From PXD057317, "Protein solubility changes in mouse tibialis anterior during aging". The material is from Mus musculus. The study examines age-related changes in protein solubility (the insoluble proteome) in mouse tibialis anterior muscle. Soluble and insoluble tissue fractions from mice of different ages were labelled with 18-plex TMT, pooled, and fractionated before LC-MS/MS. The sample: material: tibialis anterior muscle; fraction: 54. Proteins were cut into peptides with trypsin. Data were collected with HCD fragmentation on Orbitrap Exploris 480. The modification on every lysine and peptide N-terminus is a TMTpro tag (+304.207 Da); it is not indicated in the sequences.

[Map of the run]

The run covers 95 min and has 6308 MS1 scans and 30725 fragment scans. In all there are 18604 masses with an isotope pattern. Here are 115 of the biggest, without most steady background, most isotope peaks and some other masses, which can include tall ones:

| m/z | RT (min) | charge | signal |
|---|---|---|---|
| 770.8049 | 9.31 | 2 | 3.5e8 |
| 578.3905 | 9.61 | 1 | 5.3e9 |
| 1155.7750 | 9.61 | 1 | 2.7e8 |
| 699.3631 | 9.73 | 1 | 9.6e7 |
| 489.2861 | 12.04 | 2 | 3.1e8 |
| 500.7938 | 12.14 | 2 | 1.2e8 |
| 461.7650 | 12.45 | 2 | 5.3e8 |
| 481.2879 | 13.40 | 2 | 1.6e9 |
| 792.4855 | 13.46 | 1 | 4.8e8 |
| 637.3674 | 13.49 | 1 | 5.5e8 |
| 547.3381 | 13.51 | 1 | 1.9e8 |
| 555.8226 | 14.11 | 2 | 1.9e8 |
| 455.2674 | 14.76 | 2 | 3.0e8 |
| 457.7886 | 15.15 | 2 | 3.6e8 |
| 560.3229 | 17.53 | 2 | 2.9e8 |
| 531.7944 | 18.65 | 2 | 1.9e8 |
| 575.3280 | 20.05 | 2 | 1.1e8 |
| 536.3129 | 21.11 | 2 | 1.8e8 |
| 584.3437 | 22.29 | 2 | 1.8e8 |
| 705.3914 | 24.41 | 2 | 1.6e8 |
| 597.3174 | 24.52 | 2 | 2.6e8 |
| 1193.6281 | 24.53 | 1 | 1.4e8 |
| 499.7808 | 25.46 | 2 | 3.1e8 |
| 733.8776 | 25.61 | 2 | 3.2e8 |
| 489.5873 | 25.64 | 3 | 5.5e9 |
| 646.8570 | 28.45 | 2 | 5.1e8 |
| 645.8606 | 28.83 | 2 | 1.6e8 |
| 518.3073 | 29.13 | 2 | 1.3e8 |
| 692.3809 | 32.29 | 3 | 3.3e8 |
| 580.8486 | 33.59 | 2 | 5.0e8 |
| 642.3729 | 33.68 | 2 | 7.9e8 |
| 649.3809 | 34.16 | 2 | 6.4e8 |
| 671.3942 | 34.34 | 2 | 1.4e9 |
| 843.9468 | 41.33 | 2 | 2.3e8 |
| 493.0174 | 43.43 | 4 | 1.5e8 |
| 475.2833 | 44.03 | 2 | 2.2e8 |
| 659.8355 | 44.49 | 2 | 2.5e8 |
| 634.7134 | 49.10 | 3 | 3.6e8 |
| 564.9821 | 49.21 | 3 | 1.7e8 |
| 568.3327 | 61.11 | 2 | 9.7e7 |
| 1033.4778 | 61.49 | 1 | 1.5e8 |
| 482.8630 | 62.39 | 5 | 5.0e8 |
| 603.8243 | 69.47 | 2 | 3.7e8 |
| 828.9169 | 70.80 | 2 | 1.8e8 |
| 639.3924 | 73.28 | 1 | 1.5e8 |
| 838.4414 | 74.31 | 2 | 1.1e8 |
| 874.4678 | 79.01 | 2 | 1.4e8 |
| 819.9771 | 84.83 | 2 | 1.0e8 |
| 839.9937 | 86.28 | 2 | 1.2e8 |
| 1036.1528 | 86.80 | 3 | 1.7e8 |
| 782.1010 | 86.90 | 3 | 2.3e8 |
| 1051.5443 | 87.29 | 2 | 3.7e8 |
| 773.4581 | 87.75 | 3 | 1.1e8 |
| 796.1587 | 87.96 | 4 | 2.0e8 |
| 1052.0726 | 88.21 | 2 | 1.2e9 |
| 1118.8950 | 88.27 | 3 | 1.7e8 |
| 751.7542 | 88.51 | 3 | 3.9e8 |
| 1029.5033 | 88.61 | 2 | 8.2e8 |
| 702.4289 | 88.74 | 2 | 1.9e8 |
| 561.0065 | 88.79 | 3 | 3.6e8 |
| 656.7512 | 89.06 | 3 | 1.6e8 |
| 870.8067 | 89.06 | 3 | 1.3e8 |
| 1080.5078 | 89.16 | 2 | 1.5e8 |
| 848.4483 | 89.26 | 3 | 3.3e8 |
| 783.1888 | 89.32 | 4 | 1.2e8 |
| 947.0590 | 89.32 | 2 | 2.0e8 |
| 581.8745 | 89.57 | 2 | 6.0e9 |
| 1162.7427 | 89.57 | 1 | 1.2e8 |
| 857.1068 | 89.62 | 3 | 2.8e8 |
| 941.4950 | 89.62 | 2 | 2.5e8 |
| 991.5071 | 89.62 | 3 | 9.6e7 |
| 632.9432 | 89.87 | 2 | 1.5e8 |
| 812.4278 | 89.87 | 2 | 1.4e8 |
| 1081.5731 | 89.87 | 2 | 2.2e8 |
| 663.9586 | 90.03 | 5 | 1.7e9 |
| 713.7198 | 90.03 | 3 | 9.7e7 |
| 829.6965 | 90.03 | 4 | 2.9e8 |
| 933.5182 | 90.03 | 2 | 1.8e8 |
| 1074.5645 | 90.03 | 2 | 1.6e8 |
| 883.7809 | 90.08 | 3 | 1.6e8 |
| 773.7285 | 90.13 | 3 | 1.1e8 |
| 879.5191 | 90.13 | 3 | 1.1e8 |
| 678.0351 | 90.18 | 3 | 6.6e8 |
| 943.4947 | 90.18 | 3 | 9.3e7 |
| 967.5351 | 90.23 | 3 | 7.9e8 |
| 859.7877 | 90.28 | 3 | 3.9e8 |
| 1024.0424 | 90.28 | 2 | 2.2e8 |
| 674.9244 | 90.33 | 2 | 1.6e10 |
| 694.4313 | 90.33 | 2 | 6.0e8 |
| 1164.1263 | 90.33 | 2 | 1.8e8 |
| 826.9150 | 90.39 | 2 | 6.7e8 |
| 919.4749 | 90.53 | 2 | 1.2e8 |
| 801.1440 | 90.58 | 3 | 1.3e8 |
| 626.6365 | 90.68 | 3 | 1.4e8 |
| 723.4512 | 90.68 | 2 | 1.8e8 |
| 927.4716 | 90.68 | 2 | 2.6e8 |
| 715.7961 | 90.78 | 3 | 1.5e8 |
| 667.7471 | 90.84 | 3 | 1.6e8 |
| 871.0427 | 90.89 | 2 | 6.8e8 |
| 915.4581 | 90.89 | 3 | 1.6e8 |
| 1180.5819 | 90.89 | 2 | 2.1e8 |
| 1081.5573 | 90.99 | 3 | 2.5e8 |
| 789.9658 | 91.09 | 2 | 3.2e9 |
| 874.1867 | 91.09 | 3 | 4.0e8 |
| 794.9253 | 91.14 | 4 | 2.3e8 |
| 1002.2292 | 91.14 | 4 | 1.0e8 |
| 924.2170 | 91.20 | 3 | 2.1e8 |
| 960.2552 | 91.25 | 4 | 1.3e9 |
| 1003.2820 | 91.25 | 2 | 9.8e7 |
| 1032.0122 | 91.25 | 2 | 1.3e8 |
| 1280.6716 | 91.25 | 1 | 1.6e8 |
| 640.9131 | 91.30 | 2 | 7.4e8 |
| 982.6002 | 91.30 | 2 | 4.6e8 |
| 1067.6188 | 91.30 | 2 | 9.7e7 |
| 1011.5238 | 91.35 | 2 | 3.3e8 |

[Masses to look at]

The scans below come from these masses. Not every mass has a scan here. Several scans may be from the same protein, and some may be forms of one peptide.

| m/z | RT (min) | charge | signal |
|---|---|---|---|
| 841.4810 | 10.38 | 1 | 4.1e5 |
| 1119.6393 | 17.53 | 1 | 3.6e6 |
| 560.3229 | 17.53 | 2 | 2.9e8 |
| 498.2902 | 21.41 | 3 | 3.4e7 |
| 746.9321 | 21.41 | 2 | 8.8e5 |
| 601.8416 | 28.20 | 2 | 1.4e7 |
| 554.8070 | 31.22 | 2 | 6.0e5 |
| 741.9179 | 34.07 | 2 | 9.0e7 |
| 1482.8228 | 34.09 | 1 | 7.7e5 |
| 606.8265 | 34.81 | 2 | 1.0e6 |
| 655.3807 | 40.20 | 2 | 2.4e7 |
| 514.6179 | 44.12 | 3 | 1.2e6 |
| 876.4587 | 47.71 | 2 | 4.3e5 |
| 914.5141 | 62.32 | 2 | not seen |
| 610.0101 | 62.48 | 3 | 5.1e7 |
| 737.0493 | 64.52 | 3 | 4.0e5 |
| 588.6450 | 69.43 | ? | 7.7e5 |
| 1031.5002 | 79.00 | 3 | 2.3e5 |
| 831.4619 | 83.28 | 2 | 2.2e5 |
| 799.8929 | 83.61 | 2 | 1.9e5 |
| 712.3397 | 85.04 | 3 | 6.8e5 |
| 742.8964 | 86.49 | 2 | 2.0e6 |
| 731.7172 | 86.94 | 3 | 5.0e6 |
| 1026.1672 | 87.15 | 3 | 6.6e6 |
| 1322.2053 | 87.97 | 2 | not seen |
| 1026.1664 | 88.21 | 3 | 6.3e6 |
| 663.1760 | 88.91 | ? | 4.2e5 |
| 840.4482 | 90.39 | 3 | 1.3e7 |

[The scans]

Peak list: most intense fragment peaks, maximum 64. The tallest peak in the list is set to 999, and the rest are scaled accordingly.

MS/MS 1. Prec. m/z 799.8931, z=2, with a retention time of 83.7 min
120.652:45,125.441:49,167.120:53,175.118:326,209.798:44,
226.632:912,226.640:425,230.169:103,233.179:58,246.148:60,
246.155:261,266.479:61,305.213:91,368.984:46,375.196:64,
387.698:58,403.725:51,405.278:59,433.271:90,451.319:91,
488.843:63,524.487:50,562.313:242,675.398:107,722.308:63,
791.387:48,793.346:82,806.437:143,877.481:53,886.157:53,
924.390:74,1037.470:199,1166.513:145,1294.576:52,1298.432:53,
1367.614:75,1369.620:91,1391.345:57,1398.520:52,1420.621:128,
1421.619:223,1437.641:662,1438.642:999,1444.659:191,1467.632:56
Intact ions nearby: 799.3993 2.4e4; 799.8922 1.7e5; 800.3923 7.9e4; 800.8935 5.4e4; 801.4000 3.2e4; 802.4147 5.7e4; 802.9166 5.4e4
Interpreted peaks: {"175.12": "y1", "246.16": "y2", "375.20": "y3", "722.31": "y6", "793.35": "y7", "924.39": "y8", "1037.47": "y9", "1166.51": "y10", "433.27": "b1", "562.31": "b2", "675.40": "b3", "806.44": "b4", "877.48": "b5", "405.28": "a1", "791.39": "parent-NH3²⁺", "305.21": "intact tag"}
Top candidate: QELMASMEEAR
Conf.: 99%
Next best: none
Source protein: Plectin (Plec, Q9QXS1)

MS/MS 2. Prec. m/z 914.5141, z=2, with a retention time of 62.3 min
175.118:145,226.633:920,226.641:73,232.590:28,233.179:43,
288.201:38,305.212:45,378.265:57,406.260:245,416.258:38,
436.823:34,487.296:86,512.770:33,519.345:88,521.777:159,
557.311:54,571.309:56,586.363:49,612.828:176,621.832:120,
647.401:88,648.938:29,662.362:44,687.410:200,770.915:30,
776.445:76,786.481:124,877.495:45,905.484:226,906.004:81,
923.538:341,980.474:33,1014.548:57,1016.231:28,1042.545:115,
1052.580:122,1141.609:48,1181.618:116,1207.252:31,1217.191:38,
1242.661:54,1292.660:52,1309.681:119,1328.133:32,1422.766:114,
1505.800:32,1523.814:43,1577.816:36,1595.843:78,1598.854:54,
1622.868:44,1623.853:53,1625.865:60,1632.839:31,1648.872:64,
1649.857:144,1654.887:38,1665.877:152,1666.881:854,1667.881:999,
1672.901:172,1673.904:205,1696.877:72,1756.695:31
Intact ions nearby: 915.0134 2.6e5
Interpreted peaks: {"175.12": "y1", "288.20": "y2", "416.26": "y3", "487.30": "y4", "586.36": "y5", "687.41": "y6", "786.48": "y7", "923.54": "y8", "1052.58": "y9", "1181.62": "y10", "1309.68": "y11", "1422.77": "y12", "406.26": "b1", "519.35": "b2", "647.40": "b3", "776.45": "b4", "905.48": "b5", "1042.55": "b6", "521.78": "b6²⁺", "1141.61": "b7", "571.31": "b7²⁺", "1242.66": "b8", "621.83": "b8²⁺", "770.92": "b11²⁺", "1292.66": "y11-NH3", "512.77": "b6-H2O²⁺", "612.83": "b8-H2O²⁺", "662.36": "b9-H2O²⁺", "378.27": "a1", "877.50": "a5", "1014.55": "a6", "906.00": "parent-NH3²⁺", "305.21": "intact tag"}
Top candidate: TLQEEHVTVAQLR
Conf.: 99%
Next best: none
Source protein: Plectin (Plec, Q9QXS1)

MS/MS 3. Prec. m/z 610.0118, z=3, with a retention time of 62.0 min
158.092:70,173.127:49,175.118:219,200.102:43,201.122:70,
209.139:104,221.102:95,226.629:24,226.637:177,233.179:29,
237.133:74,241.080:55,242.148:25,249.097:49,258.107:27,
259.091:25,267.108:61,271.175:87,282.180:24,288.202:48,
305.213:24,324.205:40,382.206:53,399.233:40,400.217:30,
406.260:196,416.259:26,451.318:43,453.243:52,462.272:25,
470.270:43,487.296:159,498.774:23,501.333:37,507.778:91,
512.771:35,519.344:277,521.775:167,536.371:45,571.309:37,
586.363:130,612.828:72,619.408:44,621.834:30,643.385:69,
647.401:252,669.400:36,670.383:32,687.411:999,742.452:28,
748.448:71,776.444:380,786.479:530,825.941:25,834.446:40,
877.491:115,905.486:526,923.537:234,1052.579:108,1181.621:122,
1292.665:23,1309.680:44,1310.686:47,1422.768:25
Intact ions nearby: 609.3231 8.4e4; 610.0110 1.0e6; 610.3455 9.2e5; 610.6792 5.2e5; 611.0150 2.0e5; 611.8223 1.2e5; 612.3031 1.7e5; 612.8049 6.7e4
Same neutral mass as scan 2, at another charge and at about the same time. Shared peaks include that scan's y5, y6, y7, y8, y9, y10, y11 and y12.
Interpreted peaks: {"175.12": "y1", "288.20": "y2", "416.26": "y3", "487.30": "y4", "586.36": "y5", "687.41": "y6", "786.48": "y7", "923.54": "y8", "462.27": "y8²⁺", "1052.58": "y9", "1181.62": "y10", "1309.68": "y11", "1422.77": "y12", "406.26": "b1", "519.34": "b2", "647.40": "b3", "776.44": "b4", "905.49": "b5", "521.78": "b6²⁺", "571.31": "b7²⁺", "621.83": "b8²⁺", "158.09": "y1-NH3", "271.18": "y2-NH3", "399.23": "y3-NH3", "470.27": "y4-NH3", "669.40": "y6-H2O", "670.38": "y6-NH3", "501.33": "b2-H2O", "512.77": "b6-H2O²⁺", "612.83": "b8-H2O²⁺", "619.41": "a3", "748.45": "a4", "877.49": "a5", "173.13": "VT-CO internal", "200.10": "AQ internal", "201.12": "VT internal", "209.14": "HV-CO internal", "237.13": "HV internal", "241.08": "EE-H2O internal", "242.15": "LQ internal", "249.10": "EH-H2O internal", "258.11": "QE internal", "259.09": "EE internal", "267.11": "EH internal", "400.22": "TVAQ internal", "305.21": "intact tag", "1310.69": "y11+i"}
Top candidate: TLQEEHVTVAQLR
Conf.: 99%
Next best: none
Source protein: Plectin (Plec, Q9QXS1)

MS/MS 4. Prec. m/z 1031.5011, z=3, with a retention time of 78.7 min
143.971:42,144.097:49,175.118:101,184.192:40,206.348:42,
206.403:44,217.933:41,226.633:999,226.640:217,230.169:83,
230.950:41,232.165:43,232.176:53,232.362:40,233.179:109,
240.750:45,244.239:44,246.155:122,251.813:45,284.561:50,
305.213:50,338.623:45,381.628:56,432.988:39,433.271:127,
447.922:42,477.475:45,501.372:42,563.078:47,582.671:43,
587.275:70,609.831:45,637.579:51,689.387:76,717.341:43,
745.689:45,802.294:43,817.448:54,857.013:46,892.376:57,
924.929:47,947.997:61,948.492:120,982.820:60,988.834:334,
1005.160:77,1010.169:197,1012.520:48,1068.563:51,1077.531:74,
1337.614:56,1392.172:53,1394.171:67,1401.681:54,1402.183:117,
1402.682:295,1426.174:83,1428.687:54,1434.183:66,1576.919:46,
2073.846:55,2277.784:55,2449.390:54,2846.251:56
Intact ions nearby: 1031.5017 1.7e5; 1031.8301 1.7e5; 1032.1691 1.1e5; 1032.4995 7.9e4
Against scan 1, this peptide measures about 1493.71 Da heavier. Shared peaks include that scan's b1, y1 and y2.
Interpreted peaks: {"175.12": "y1", "246.16": "y2", "433.27": "b1", "689.39": "b3", "817.45": "b4", "948.49": "b5", "1077.53": "b6", "948.00": "b10²⁺", "1012.52": "b11²⁺", "587.28": "y5-CH4SO", "892.38": "y8-CH4SO", "1010.17": "parent-CH4SO³⁺", "305.21": "intact tag"}
Top candidate: QQQQMEQEKQELM(ox)ASM(ox)EEAR
Conf.: 90%
Next best: none
Source protein: Plectin (Plec, Q9QXS1)

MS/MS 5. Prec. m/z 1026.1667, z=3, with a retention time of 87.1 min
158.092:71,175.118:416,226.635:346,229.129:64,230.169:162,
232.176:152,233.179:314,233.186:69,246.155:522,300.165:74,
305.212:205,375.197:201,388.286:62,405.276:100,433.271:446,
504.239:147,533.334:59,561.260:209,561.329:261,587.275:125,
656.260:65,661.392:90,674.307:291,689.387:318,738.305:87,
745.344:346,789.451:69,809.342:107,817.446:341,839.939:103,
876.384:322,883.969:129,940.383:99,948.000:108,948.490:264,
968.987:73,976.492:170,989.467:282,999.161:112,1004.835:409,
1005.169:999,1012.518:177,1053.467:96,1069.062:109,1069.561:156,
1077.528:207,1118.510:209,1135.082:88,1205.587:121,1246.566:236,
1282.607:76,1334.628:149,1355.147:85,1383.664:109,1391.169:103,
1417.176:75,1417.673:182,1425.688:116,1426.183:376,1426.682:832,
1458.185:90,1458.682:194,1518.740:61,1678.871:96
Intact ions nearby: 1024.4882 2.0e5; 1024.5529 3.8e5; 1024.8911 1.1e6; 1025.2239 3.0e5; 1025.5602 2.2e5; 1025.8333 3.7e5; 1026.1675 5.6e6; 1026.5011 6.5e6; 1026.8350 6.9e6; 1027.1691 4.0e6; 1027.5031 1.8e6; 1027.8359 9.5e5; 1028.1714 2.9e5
Against scan 4, the neutral mass is about 16.00 Da lighter. The peaks in common include that scan's b3, b4, b5, b6, b10²⁺, b11²⁺, y1 and y2.
Interpreted peaks: {"175.12": "y1", "246.16": "y2", "375.20": "y3", "504.24": "y4", "738.31": "y6", "809.34": "y7", "940.38": "y8", "1053.47": "y9", "433.27": "b1", "561.33": "b2", "689.39": "b3", "817.45": "b4", "948.49": "b5", "1077.53": "b6", "1205.59": "b7", "1334.63": "b8", "883.97": "b9²⁺", "948.00": "b10²⁺", "1012.52": "b11²⁺", "1069.06": "b12²⁺", "158.09": "y1-NH3", "229.13": "y2-NH3", "587.28": "y5-CH4SO", "674.31": "y6-CH4SO", "745.34": "y7-CH4SO", "876.38": "y8-CH4SO", "989.47": "y9-CH4SO", "1118.51": "y10-CH4SO", "1246.57": "y11-CH4SO", "1678.87": "y12-CH4SO", "405.28": "a1", "533.33": "a2", "661.39": "a3", "789.45": "a4", "1004.84": "parent-CH4SO³⁺", "305.21": "intact tag", "1005.17": "parent-CH4SO³⁺+i", "1069.56": "b12²⁺+i"}
Top candidate: QQQQMEQEKQELMASM(ox)EEAR
Conf.: 98%
Next best: none
Source protein: Plectin (Plec, Q9QXS1)

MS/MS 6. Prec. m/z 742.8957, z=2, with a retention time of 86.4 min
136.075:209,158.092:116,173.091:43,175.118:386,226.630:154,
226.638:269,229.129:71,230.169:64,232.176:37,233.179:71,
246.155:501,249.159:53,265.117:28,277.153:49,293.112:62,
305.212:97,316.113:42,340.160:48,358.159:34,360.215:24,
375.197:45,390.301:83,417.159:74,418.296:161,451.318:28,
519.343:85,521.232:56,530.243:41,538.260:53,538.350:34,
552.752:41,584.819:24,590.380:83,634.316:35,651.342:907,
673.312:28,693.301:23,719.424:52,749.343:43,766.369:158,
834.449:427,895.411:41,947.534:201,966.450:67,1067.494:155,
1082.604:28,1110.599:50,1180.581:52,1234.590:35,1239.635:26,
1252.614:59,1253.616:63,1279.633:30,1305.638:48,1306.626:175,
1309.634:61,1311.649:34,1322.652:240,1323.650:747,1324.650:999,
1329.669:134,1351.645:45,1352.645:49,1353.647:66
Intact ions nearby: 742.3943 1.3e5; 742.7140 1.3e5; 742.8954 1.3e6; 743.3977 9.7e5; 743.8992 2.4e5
Interpreted peaks: {"175.12": "y1", "246.16": "y2", "375.20": "y3", "538.26": "y4", "651.34": "y5", "766.37": "y6", "895.41": "y7", "966.45": "y8", "1067.49": "y9", "418.30": "b1", "519.34": "b2", "590.38": "b3", "719.42": "b4", "834.45": "b5", "947.53": "b6", "1110.60": "b7", "1239.64": "b8", "158.09": "y1-NH3", "229.13": "y2-NH3", "521.23": "y4-NH3", "634.32": "y5-NH3", "749.34": "y6-NH3", "390.30": "a1", "1082.60": "a7", "173.09": "TA internal", "249.16": "LY-CO internal", "265.12": "YE-CO internal", "277.15": "LY internal", "293.11": "YE internal", "316.11": "AED internal", "358.16": "EDL internal", "417.16": "TAED internal", "136.08": "imm. Y", "305.21": "intact tag"}
Top candidate: LTAEDLYEAR
Conf.: 99%
Next best: none
Source protein: Plectin (Plec, Q9QXS1)

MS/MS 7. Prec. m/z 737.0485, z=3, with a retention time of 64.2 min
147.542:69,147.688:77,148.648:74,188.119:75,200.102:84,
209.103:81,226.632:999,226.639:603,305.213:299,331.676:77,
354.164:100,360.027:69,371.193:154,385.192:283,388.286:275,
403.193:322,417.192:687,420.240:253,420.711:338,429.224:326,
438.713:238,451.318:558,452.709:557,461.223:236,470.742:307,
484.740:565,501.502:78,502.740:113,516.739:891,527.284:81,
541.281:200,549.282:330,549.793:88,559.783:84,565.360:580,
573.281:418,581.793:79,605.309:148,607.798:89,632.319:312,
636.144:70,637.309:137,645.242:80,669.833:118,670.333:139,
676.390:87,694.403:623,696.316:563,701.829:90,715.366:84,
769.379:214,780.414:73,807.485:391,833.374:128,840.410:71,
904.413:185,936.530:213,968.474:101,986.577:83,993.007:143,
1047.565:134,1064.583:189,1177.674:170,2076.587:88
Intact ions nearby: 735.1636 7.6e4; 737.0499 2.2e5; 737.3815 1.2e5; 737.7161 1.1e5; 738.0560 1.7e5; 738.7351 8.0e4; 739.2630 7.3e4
Interpreted peaks: {"451.32": "y1", "565.36": "y2", "694.40": "y3", "807.49": "y4", "936.53": "y5", "1064.58": "y6", "1177.67": "y7", "420.24": "b1", "549.28": "b2", "696.32": "b3", "833.37": "b4", "417.19": "b4²⁺", "904.41": "b5", "452.71": "b5²⁺", "516.74": "b6²⁺", "573.28": "b7²⁺", "637.31": "b8²⁺", "701.83": "b9²⁺", "676.39": "y3-H2O", "1047.57": "y6-NH3", "632.32": "b3-CH4SO", "769.38": "b4-CH4SO", "840.41": "b5-CH4SO", "968.47": "b6-CH4SO", "200.10": "AQ internal", "209.10": "HA internal", "371.19": "LQE internal", "305.21": "intact tag"}
Top candidate: DEM(ox)HAQLQELENK
Conf.: 99%
Next best: none
Source protein: SUN domain-containing protein 2 (Sun2, Q8BJS4)

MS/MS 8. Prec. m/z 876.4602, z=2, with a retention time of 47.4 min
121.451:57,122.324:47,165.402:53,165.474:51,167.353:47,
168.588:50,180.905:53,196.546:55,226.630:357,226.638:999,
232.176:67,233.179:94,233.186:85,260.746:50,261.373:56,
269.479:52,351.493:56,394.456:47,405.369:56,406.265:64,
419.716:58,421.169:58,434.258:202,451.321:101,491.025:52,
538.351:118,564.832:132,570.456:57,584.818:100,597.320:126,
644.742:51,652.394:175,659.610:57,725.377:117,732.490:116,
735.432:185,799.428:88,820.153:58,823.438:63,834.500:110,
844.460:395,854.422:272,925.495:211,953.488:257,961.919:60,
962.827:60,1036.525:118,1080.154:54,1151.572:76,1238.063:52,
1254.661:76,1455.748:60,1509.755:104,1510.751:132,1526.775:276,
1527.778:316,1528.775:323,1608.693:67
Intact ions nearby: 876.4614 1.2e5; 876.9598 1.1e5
Interpreted peaks: {"451.32": "y1", "538.35": "y2", "652.39": "y3", "799.43": "y4", "434.26": "b1", "597.32": "b2", "725.38": "b3", "854.42": "b4", "953.49": "b5", "735.43": "y4-CH4SO", "834.50": "y5-CH4SO", "1254.66": "y8-CH4SO", "1036.53": "b6-CH4SO", "406.27": "a1", "925.50": "a5", "844.46": "parent-CH4SO²⁺", "421.17": "YQE internal"}
Top candidate: EYQEVM(ox)NSK
Conf.: 99%
Next best: none
Source protein: Keratin, type II cuticular Hb1 (Krt81, Q9ERE2) (or a close relative), a common contaminant

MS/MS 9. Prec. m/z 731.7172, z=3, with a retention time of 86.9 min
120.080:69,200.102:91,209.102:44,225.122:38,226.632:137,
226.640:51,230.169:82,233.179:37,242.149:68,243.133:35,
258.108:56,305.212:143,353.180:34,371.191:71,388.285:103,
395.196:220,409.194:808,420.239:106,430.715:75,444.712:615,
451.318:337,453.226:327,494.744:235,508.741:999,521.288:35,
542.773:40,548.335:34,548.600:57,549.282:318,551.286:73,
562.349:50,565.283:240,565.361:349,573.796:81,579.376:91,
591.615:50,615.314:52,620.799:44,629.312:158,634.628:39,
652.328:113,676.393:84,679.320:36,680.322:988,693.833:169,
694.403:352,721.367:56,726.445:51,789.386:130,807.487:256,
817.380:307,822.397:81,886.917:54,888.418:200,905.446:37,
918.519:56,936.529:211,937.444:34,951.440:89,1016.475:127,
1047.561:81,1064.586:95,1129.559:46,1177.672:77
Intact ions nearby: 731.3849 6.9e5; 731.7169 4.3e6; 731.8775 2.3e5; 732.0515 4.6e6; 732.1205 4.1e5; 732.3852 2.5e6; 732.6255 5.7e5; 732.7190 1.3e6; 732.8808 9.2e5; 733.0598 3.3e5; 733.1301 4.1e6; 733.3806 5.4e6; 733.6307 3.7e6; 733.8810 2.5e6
Relative to scan 7, this peptide measures about 15.99 Da lighter. The peaks in common include scan 7's b2, y1, y2, y3, y4, y5, y6 and y7. Moved by the same mass, divided by the ion's charge: scan 7's b3 to 680.32, b4 to 817.38, b4²⁺ to 409.19, b5 to 888.42, b5²⁺ to 444.71.
Interpreted peaks: {"451.32": "y1", "565.36": "y2", "694.40": "y3", "807.49": "y4", "936.53": "y5", "1064.59": "y6", "1177.67": "y7", "420.24": "b1", "549.28": "b2", "680.32": "b3", "817.38": "b4", "409.19": "b4²⁺", "888.42": "b5", "444.71": "b5²⁺", "1016.48": "b6", "508.74": "b6²⁺", "1129.56": "b7", "565.28": "b7²⁺", "629.31": "b8²⁺", "693.83": "b9²⁺", "548.34": "y2-NH3", "676.39": "y3-H2O", "918.52": "y5-H2O", "1047.56": "y6-NH3", "620.80": "b8-NH3²⁺", "521.29": "a2", "652.33": "a3", "789.39": "a4", "200.10": "AQ internal", "209.10": "HA internal", "225.12": "EL-H2O internal", "242.15": "QL internal", "243.13": "EL internal", "258.11": "QE internal", "353.18": "LQE-H2O internal", "371.19": "LQE internal", "305.21": "intact tag"}
Top candidate: DEMHAQLQELENK
Conf.: 99%
Next best: none
Source protein: SUN domain-containing protein 2 (Sun2, Q8BJS4)

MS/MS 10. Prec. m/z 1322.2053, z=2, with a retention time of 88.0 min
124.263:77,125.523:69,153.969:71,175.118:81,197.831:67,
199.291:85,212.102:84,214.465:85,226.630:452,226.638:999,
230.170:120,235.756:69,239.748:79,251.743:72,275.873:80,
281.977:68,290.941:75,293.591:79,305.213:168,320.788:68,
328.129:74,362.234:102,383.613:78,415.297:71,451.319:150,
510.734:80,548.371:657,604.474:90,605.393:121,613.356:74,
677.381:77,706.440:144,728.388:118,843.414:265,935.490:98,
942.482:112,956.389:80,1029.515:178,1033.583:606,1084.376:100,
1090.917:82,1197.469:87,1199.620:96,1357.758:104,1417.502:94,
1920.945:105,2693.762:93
Interpreted peaks: {"451.32": "y1", "548.37": "y2", "706.44": "y4", "1033.58": "y7", "1357.76": "y10", "362.23": "b1", "613.36": "b4", "728.39": "b5", "843.41": "b6", "942.48": "b7", "1029.52": "b8", "1199.62": "b10", "1920.95": "b17-NH3", "305.21": "intact tag"}
Top candidate: GPPGDDVSVASPNIPETGTPK
Conf.: 98%
Next best: none
Source protein: HBS1-like protein (Hbs1l, Q69ZS7)

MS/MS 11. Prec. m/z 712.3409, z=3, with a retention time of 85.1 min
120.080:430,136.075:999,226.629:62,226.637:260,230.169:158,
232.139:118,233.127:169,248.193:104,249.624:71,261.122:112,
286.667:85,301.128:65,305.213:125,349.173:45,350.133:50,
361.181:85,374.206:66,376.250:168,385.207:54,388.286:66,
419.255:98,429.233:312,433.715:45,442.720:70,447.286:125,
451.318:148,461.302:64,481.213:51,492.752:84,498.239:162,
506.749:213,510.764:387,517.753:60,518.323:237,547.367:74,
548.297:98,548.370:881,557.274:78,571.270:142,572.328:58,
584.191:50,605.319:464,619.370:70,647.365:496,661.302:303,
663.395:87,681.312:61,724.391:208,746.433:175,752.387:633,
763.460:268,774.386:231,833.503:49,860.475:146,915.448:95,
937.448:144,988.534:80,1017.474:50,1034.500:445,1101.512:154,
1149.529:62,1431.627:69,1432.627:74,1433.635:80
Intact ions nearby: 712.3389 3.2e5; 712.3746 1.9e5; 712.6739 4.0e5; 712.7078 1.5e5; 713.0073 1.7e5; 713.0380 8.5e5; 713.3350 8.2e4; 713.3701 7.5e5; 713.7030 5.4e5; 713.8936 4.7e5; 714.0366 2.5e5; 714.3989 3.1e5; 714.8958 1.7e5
Interpreted peaks: {"232.14": "y2", "361.18": "y3", "498.24": "y4", "249.62": "y4²⁺", "661.30": "y5", "774.39": "y6", "937.45": "y7", "1034.50": "y8", "517.75": "y8²⁺", "1149.53": "y9", "419.26": "b1", "548.30": "b2", "605.32": "b3", "752.39": "b4", "915.45": "b5", "1101.51": "b7", "481.21": "y4-NH3", "1017.47": "y8-NH3", "724.39": "a4", "233.13": "PY-CO internal", "261.12": "PY internal", "301.13": "YH internal", "350.13": "YAD internal", "374.21": "PYL internal", "120.08": "imm. F", "136.08": "imm. Y", "305.21": "intact tag"}
Top candidate: NEGFYADPYLYHEGR
Conf.: 99%
Next best: none
Source protein: Sickle tail protein (Skt, A2AQ25)

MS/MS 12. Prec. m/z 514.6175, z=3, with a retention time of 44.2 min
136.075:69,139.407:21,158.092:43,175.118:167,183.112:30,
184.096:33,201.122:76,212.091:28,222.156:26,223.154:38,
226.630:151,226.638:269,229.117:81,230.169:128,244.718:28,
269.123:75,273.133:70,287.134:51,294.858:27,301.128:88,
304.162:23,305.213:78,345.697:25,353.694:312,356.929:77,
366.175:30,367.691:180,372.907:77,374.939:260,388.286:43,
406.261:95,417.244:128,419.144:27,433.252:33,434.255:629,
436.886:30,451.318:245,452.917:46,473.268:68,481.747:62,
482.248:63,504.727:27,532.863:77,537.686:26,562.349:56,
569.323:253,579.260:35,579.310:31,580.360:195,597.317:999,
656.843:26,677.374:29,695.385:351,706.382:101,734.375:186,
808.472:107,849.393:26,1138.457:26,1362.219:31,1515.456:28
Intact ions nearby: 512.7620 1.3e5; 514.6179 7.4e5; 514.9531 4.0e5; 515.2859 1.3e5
Interpreted peaks: {"451.32": "y1", "580.36": "y2", "695.39": "y3", "808.47": "y4", "473.27": "y5²⁺", "434.26": "b1", "597.32": "b2", "734.38": "b3", "367.69": "b3²⁺", "481.75": "b5²⁺", "562.35": "y2-H2O", "677.37": "y3-H2O", "579.31": "b2-H2O", "406.26": "a1", "569.32": "a2", "706.38": "a3", "201.12": "ID-CO internal", "229.12": "ID internal", "273.13": "YH-CO internal", "301.13": "YH internal", "366.18": "HID internal", "136.08": "imm. Y", "305.21": "intact tag", "482.25": "b5²⁺+i"}
Top candidate: EYHIDEK
Conf.: 99%
Next best: none
Source protein: UV excision repair protein RAD23 homolog A (Rad23a, P54726)

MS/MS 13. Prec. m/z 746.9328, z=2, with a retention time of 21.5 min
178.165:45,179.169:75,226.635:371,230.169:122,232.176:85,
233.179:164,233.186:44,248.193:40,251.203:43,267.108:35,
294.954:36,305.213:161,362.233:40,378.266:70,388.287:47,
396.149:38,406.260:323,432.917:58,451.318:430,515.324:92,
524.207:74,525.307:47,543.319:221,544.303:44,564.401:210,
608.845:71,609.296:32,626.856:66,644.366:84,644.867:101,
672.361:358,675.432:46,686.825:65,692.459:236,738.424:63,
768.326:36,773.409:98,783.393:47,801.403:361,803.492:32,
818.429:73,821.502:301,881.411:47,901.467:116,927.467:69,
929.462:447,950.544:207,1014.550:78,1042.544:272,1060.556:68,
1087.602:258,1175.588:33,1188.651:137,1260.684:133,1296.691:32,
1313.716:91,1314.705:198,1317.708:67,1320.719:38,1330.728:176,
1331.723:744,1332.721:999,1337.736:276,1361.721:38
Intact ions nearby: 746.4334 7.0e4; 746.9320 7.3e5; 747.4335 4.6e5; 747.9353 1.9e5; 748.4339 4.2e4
Interpreted peaks: {"451.32": "y1", "564.40": "y2", "692.46": "y3", "821.50": "y4", "950.54": "y5", "1087.60": "y6", "544.30": "y6²⁺", "406.26": "b1", "543.32": "b2", "672.36": "b3", "801.40": "b4", "929.46": "b5", "1042.54": "b6", "675.43": "y3-NH3", "803.49": "y4-H2O", "525.31": "b2-H2O", "783.39": "b4-H2O", "378.27": "a1", "515.32": "a2", "644.37": "a3", "773.41": "a4", "901.47": "a5", "1014.55": "a6", "738.42": "parent-NH3²⁺", "267.11": "HE internal", "396.15": "HEE internal", "524.21": "HEEQ internal", "305.21": "intact tag"}
Top candidate: THEEQLK
Conf.: 99%
Next best: none
Source protein: Plectin (Plec, Q9QXS1)

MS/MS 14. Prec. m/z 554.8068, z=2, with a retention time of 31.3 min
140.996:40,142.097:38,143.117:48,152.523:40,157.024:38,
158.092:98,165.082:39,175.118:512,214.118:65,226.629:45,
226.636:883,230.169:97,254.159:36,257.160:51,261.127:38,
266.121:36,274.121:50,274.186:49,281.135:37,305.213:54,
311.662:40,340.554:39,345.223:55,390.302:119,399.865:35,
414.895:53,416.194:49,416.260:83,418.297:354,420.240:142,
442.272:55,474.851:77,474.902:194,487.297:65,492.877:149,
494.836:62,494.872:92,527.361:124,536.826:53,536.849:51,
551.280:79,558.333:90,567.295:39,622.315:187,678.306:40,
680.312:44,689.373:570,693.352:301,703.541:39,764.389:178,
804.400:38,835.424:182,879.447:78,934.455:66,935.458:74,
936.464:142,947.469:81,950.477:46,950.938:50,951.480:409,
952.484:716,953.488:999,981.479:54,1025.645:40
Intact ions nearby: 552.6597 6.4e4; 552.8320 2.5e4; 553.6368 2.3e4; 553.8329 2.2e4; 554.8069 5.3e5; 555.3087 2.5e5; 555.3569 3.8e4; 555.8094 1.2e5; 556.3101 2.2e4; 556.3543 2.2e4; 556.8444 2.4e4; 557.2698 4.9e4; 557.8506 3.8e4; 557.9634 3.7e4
Interpreted peaks: {"175.12": "y1", "274.19": "y2", "345.22": "y3", "416.26": "y4", "487.30": "y5", "558.33": "y6", "689.37": "y7", "420.24": "b1", "551.28": "b2", "622.32": "b3", "693.35": "b4", "764.39": "b5", "835.42": "b6", "158.09": "y1-NH3", "257.16": "y2-NH3", "214.12": "AAA internal", "274.12": "MAA internal", "305.21": "intact tag"}
Top candidate: DMAAAAVR
Conf.: 99%
Next best: none
Source protein: RNA 3'-terminal phosphate cyclase (RtcA, Q9D7H3)

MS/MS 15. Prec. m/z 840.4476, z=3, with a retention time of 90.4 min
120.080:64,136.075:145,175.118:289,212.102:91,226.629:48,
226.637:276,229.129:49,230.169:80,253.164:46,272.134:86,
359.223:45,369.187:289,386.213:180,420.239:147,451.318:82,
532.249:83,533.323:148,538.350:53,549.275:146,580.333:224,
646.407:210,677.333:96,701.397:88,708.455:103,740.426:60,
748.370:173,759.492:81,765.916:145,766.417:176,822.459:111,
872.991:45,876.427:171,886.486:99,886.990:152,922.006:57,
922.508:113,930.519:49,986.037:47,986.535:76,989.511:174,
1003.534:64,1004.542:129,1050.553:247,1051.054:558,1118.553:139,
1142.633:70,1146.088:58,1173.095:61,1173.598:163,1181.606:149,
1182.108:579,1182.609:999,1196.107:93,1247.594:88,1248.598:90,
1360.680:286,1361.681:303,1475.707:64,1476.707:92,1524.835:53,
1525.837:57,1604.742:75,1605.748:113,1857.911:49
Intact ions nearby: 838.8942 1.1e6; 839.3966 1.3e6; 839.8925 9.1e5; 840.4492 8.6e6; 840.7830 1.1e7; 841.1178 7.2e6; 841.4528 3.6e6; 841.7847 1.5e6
Interpreted peaks: {"175.12": "y1", "386.21": "y3", "549.28": "y4", "677.33": "y5", "748.37": "y6", "876.43": "y7", "989.51": "y8", "1118.55": "y9", "1247.59": "y10", "1360.68": "y11", "1475.71": "y12", "1604.74": "y13", "1050.55": "y17²⁺", "420.24": "b1", "533.32": "b2", "646.41": "b3", "759.49": "b4", "580.33": "b7²⁺", "701.40": "b9²⁺", "765.92": "b10²⁺", "822.46": "b11²⁺", "886.49": "b12²⁺", "922.01": "b13²⁺", "986.04": "b14²⁺", "272.13": "y2-NH3", "369.19": "y3-NH3", "532.25": "y4-NH3", "1142.63": "b7-NH3", "212.10": "PN internal", "136.08": "imm. Y", "766.42": "b10²⁺+i", "886.99": "b12²⁺+i", "922.51": "b13²⁺+i", "986.54": "b14²⁺+i", "1051.05": "y17²⁺+i", "1248.60": "y10+i", "1361.68": "y11+i", "1476.71": "y12+i", "1605.75": "y13+i"}
Top candidate: DIILREDLEELQAQYPNR
Conf.: 99%
Next best: none
Source protein: NADH-cytochrome b5 reductase 1 (Cyb5r1, Q9DB73)

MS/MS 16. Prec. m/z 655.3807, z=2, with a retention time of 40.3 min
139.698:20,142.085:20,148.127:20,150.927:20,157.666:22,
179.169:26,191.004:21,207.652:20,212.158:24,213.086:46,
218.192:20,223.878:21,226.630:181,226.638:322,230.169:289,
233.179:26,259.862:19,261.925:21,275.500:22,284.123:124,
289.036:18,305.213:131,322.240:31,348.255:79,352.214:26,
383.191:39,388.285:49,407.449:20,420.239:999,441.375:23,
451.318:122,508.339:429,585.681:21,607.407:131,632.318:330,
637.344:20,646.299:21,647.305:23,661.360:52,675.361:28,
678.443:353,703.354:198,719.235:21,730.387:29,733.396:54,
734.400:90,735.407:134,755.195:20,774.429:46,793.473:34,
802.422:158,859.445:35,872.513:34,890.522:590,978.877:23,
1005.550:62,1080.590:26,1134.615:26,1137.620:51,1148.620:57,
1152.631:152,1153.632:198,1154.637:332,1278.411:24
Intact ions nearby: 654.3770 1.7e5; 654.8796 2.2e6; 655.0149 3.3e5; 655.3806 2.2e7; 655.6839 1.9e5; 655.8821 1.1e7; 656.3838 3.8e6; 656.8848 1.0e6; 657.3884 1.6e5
Interpreted peaks: {"451.32": "y1", "508.34": "y2", "607.41": "y3", "678.44": "y4", "793.47": "y5", "890.52": "y6", "420.24": "b1", "632.32": "b3", "703.35": "b4", "802.42": "b5", "859.45": "b6", "872.51": "y6-H2O", "675.36": "a4", "774.43": "a5", "213.09": "PD internal", "284.12": "PDA internal", "383.19": "PDAV internal", "305.21": "intact tag"}
Top candidate: DPDAVGK
Conf.: 99%
Next best: none
Source protein: NADH dehydrogenase [ubiquinone] 1 alpha subcomplex subunit 9, mitochondrial (Ndufa9, Q9DC69)

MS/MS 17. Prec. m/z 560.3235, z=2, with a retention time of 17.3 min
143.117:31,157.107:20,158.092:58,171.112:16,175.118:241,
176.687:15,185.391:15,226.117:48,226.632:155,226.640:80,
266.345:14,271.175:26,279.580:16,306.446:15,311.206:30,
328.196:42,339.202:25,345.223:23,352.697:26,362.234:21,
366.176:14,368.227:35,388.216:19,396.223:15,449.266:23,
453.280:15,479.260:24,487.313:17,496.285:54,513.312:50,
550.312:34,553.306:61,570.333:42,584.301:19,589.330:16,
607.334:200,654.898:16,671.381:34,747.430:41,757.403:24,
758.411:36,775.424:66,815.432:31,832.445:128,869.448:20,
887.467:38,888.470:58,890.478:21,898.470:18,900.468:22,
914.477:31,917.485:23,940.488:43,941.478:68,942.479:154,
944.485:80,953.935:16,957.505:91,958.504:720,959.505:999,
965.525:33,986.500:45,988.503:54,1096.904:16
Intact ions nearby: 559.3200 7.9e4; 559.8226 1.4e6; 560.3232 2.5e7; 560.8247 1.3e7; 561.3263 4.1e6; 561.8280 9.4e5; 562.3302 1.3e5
Interpreted peaks: {"175.12": "y1", "345.22": "y3", "513.31": "y5", "570.33": "y6", "671.38": "y7", "758.41": "y8", "362.23": "b1", "449.27": "b2", "550.31": "b3", "607.33": "b4", "775.42": "b6", "832.45": "b7", "157.11": "y1-H2O", "158.09": "y1-NH3", "271.18": "y2-NH3", "328.20": "y3-NH3", "496.29": "y5-NH3", "553.31": "y6-NH3", "747.43": "a6", "226.12": "GPA internal", "339.20": "PAGI internal"}
Top candidate: GSTGPAGIR
Conf.: 99%
Next best: none
Source protein: Collagen alpha-2(I) chain (Col1a2, Q01149)

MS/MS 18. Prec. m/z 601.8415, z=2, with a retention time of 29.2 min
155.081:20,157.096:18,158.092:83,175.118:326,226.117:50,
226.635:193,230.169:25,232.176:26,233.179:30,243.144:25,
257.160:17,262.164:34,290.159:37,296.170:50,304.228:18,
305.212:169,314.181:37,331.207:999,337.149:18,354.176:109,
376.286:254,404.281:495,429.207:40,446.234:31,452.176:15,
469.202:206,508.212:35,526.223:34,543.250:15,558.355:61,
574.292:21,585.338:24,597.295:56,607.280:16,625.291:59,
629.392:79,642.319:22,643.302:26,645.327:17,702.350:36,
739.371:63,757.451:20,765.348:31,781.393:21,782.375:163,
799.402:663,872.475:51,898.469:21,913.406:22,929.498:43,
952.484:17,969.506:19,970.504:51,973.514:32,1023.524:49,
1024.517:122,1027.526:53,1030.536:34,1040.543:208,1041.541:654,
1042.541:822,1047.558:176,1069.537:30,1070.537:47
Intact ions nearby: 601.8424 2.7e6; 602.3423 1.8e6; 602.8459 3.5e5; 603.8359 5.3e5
Interpreted peaks: {"175.12": "y1", "331.21": "y3", "446.23": "y4", "574.29": "y5", "645.33": "y6", "702.35": "y7", "799.40": "y8", "404.28": "b1", "558.36": "b3", "629.39": "b4", "757.45": "b5", "872.48": "b6", "929.50": "b7", "158.09": "y1-NH3", "257.16": "y2-NH3", "314.18": "y3-NH3", "429.21": "y4-NH3", "781.39": "y8-H2O", "782.38": "y8-NH3", "376.29": "a1", "155.08": "PG internal", "157.10": "GV internal", "226.12": "PGA internal", "354.18": "PGAQ internal", "469.20": "PGAQD internal", "526.22": "PGAQDG internal", "305.21": "intact tag"}
Top candidate: VPGAQDGVR
Conf.: 99%
Next best: none
Source protein: Plectin (Plec, Q9QXS1)

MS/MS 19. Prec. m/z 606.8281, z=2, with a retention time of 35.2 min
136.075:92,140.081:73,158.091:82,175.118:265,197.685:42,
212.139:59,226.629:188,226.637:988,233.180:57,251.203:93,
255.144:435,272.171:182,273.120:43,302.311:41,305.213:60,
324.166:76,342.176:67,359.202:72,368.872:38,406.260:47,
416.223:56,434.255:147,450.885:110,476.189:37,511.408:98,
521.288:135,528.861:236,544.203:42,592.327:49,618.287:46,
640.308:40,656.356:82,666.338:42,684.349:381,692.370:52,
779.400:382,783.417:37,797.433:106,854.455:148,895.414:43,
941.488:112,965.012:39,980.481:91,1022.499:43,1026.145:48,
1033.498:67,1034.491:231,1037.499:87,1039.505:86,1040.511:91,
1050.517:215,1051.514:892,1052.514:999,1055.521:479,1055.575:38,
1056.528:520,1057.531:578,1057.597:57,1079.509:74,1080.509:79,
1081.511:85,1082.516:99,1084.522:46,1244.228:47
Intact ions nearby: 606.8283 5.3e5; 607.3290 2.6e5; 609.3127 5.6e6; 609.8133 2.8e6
Interpreted peaks: {"175.12": "y1", "272.17": "y2", "359.20": "y3", "416.22": "y4", "692.37": "y6", "779.40": "y7", "434.26": "b1", "521.29": "b2", "684.35": "b3", "797.43": "b4", "854.46": "b5", "941.49": "b6", "158.09": "y1-NH3", "255.14": "y2-NH3", "342.18": "y3-NH3", "666.34": "b3-H2O", "406.26": "a1", "656.36": "a3", "136.08": "imm. Y", "305.21": "intact tag"}
Top candidate: ESYIGSPR
Conf.: 99%
Next best: none
Source protein: SUN domain-containing protein 2 (Sun2, Q8BJS4)

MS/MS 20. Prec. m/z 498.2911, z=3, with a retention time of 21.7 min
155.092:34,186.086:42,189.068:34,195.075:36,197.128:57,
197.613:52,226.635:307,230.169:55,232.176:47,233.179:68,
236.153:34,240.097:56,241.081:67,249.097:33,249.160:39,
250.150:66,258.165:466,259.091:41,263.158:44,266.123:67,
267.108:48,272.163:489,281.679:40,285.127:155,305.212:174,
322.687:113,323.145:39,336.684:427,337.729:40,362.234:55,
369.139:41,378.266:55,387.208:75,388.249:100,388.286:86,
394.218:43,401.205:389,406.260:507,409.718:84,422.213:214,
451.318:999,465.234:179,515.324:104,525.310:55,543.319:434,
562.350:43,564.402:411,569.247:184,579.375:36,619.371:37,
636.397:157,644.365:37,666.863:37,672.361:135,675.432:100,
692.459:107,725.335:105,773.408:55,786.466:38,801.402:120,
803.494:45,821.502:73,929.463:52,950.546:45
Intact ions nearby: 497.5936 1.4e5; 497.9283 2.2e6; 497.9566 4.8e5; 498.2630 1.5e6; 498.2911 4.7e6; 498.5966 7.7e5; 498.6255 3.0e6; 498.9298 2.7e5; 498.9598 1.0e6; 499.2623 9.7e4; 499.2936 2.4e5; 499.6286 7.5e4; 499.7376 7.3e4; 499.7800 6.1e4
The same neutral mass as scan 13, in a different charge state and at about the same time. Shared peaks include that scan's b3, b4, b5, y1, y2, y3, y4 and y5.
Interpreted peaks: {"451.32": "y1", "564.40": "y2", "692.46": "y3", "821.50": "y4", "950.55": "y5", "406.26": "b1", "543.32": "b2", "272.16": "b2²⁺", "672.36": "b3", "336.68": "b3²⁺", "801.40": "b4", "401.21": "b4²⁺", "929.46": "b5", "465.23": "b5²⁺", "675.43": "y3-NH3", "803.49": "y4-H2O", "525.31": "b2-H2O", "263.16": "b2-H2O²⁺", "378.27": "a1", "515.32": "a2", "644.37": "a3", "773.41": "a4", "241.08": "EE-H2O internal", "249.10": "HE-H2O internal", "259.09": "EE internal", "267.11": "HE internal", "305.21": "intact tag"}
Top candidate: THEEQLK
Conf.: 99%
Next best: none
Source protein: Plectin (Plec, Q9QXS1)

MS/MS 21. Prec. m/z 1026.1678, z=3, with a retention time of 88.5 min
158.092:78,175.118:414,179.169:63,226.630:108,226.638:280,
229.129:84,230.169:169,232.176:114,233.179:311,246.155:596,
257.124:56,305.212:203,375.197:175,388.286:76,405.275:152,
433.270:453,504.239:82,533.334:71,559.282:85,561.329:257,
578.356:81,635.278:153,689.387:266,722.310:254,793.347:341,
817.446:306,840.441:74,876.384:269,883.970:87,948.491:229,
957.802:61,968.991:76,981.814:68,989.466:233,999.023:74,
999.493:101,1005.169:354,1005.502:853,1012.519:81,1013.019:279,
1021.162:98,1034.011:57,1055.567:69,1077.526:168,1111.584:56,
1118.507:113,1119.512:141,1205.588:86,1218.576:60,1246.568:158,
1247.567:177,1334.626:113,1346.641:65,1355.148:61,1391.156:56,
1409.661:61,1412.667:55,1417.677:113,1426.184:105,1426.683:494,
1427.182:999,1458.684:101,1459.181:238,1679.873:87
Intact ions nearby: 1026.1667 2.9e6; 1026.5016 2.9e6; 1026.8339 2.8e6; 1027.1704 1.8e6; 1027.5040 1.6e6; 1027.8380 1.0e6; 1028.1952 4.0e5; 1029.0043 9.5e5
The same precursor as scan 5. A modification may sit on another residue here, which would move the fragments between the two sites. Shared peaks include that scan's b7, b8, b9²⁺, b11²⁺, y1, y2, y3 and y4.
Interpreted peaks: {"175.12": "y1", "246.16": "y2", "375.20": "y3", "504.24": "y4", "635.28": "y5", "722.31": "y6", "793.35": "y7", "433.27": "b1", "561.33": "b2", "689.39": "b3", "817.45": "b4", "948.49": "b5", "1077.53": "b6", "1205.59": "b7", "1334.63": "b8", "883.97": "b9²⁺", "1012.52": "b11²⁺", "158.09": "y1-NH3", "229.13": "y2-NH3", "876.38": "y8-CH4SO", "989.47": "y9-CH4SO", "1118.51": "y10-CH4SO", "1246.57": "y11-CH4SO", "405.28": "a1", "533.33": "a2", "305.21": "intact tag", "1119.51": "y10-CH4SO+i", "1247.57": "y11-CH4SO+i"}
Top candidate: QQQQMEQEKQELM(ox)ASMEEAR
Conf.: 99%
Next best: none
Source protein: Plectin (Plec, Q9QXS1)

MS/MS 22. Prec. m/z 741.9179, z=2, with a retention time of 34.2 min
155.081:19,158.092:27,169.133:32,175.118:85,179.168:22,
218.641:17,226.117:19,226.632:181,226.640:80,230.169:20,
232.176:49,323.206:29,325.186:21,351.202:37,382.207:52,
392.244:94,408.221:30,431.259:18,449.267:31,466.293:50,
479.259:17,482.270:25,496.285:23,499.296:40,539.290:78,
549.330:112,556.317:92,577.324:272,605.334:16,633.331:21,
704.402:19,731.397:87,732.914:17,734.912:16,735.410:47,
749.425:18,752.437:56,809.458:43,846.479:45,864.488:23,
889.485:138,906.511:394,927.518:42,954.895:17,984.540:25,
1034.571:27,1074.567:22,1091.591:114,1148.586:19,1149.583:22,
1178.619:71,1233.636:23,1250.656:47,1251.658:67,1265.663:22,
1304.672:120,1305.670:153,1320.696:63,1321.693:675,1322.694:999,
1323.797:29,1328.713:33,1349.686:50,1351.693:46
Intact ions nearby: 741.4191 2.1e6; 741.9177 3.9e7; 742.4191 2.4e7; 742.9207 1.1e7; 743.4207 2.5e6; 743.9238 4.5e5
Interpreted peaks: {"175.12": "y1", "499.30": "y5", "556.32": "y6", "752.44": "y8", "809.46": "y9", "906.51": "y10", "1034.57": "y11", "1091.59": "y12", "392.24": "b1", "449.27": "b2", "577.32": "b3", "731.40": "b5", "927.52": "b7", "984.54": "b8", "158.09": "y1-NH3", "482.27": "y5-NH3", "539.29": "y6-NH3", "735.41": "y8-NH3", "889.49": "y10-NH3", "1074.57": "y12-NH3", "431.26": "b2-H2O", "549.33": "a3", "732.91": "parent-H2O²⁺", "226.12": "GPA internal", "325.19": "VGPA internal", "351.20": "PGPV internal", "408.22": "PGPVG internal", "479.26": "PVGPAG internal"}
Top candidate: SGQPGPVGPAGVR
Conf.: 99%
Next best: none
Source protein: Collagen alpha-2(I) chain (Col1a2, Q01149)

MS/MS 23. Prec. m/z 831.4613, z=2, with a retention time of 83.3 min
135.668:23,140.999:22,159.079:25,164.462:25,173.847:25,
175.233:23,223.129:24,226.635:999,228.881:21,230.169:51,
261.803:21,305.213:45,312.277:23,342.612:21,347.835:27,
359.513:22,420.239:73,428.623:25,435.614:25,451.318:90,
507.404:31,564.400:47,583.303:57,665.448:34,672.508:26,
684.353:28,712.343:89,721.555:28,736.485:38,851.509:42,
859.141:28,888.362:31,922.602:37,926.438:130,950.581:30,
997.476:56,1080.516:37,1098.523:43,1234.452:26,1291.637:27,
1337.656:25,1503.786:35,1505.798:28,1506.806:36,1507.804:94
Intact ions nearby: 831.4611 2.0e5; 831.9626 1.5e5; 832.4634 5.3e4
Interpreted peaks: {"451.32": "y1", "564.40": "y2", "665.45": "y3", "736.49": "y4", "851.51": "y5", "950.58": "y6", "420.24": "b1", "583.30": "b2", "712.34": "b3", "926.44": "b5", "997.48": "b6", "1098.52": "b7", "1080.52": "b7-H2O", "684.35": "a3", "305.21": "intact tag"}
Top candidate: DYEVDATLK
Conf.: 99%
Next best: none
Source protein: Collagen alpha-2(I) chain (Col1a2, Q01149)

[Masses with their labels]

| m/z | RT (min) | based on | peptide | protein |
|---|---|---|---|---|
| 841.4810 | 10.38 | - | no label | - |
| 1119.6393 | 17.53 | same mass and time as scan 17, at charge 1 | GSTGPAGIR | Col1a2 |
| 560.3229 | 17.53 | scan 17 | GSTGPAGIR | Col1a2 |
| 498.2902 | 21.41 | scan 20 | THEEQLK | Plec |
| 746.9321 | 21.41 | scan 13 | THEEQLK | Plec |
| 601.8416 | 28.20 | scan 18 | VPGAQDGVR | Plec |
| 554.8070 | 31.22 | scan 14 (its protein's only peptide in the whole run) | DMAAAAVR | RtcA (rests on one peptide) |
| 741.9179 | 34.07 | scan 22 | SGQPGPVGPAGVR | Col1a2 |
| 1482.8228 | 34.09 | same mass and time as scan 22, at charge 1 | SGQPGPVGPAGVR | Col1a2 |
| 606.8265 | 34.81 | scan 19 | ESYIGSPR | Sun2 |
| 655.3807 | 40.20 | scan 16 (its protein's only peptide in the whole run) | DPDAVGK | Ndufa9 (rests on one peptide) |
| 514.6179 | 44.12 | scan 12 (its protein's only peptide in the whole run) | EYHIDEK | Rad23a (rests on one peptide) |
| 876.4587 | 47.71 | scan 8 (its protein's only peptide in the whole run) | EYQEVM(ox)NSK | Krt81 (or a close relative), a contaminant (rests on one peptide) |
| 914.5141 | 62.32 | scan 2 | TLQEEHVTVAQLR | Plec |
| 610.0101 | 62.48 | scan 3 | TLQEEHVTVAQLR | Plec |
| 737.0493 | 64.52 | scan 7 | DEM(ox)HAQLQELENK | Sun2 |
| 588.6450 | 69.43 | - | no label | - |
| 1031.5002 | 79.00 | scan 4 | QQQQMEQEKQELM(ox)ASM(ox)EEAR | Plec |
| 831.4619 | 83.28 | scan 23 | DYEVDATLK | Col1a2 |
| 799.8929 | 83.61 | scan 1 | QELMASMEEAR | Plec |
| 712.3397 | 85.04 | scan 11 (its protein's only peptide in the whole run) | NEGFYADPYLYHEGR | Skt (rests on one peptide) |
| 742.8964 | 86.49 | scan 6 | LTAEDLYEAR | Plec |
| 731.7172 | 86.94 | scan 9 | DEMHAQLQELENK | Sun2 |
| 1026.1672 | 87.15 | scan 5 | QQQQMEQEKQELMASM(ox)EEAR | Plec |
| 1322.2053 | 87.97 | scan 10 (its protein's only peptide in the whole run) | GPPGDDVSVASPNIPETGTPK | Hbs1l (rests on one peptide) |
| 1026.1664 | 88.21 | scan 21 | QQQQMEQEKQELM(ox)ASMEEAR | Plec |
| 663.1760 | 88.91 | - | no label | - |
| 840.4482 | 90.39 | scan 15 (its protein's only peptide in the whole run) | DIILREDLEELQAQYPNR | Cyb5r1 (rests on one peptide) |

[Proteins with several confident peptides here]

- Scans 1, 2, 3, 4, 5, 6, 13, 18, 20 and 21: 6 peptides of Plectin (Plec, Q9QXS1). These scans cover residues 413-421, 1252-1258, 1740-1752, 2682-2701 and 3791-3800 of its 4691 residues.
- Scans 7, 9 and 19: 2 peptides of SUN domain-containing protein 2 (Sun2, Q8BJS4). These scans cover residues 78-85 and 493-505 of its 731 residues.
- Scans 17, 22 and 23: 3 peptides of Collagen alpha-2(I) chain (Col1a2, Q01149). These scans cover residues 430-438, 1074-1086 and 1138-1146 of its 1372 residues.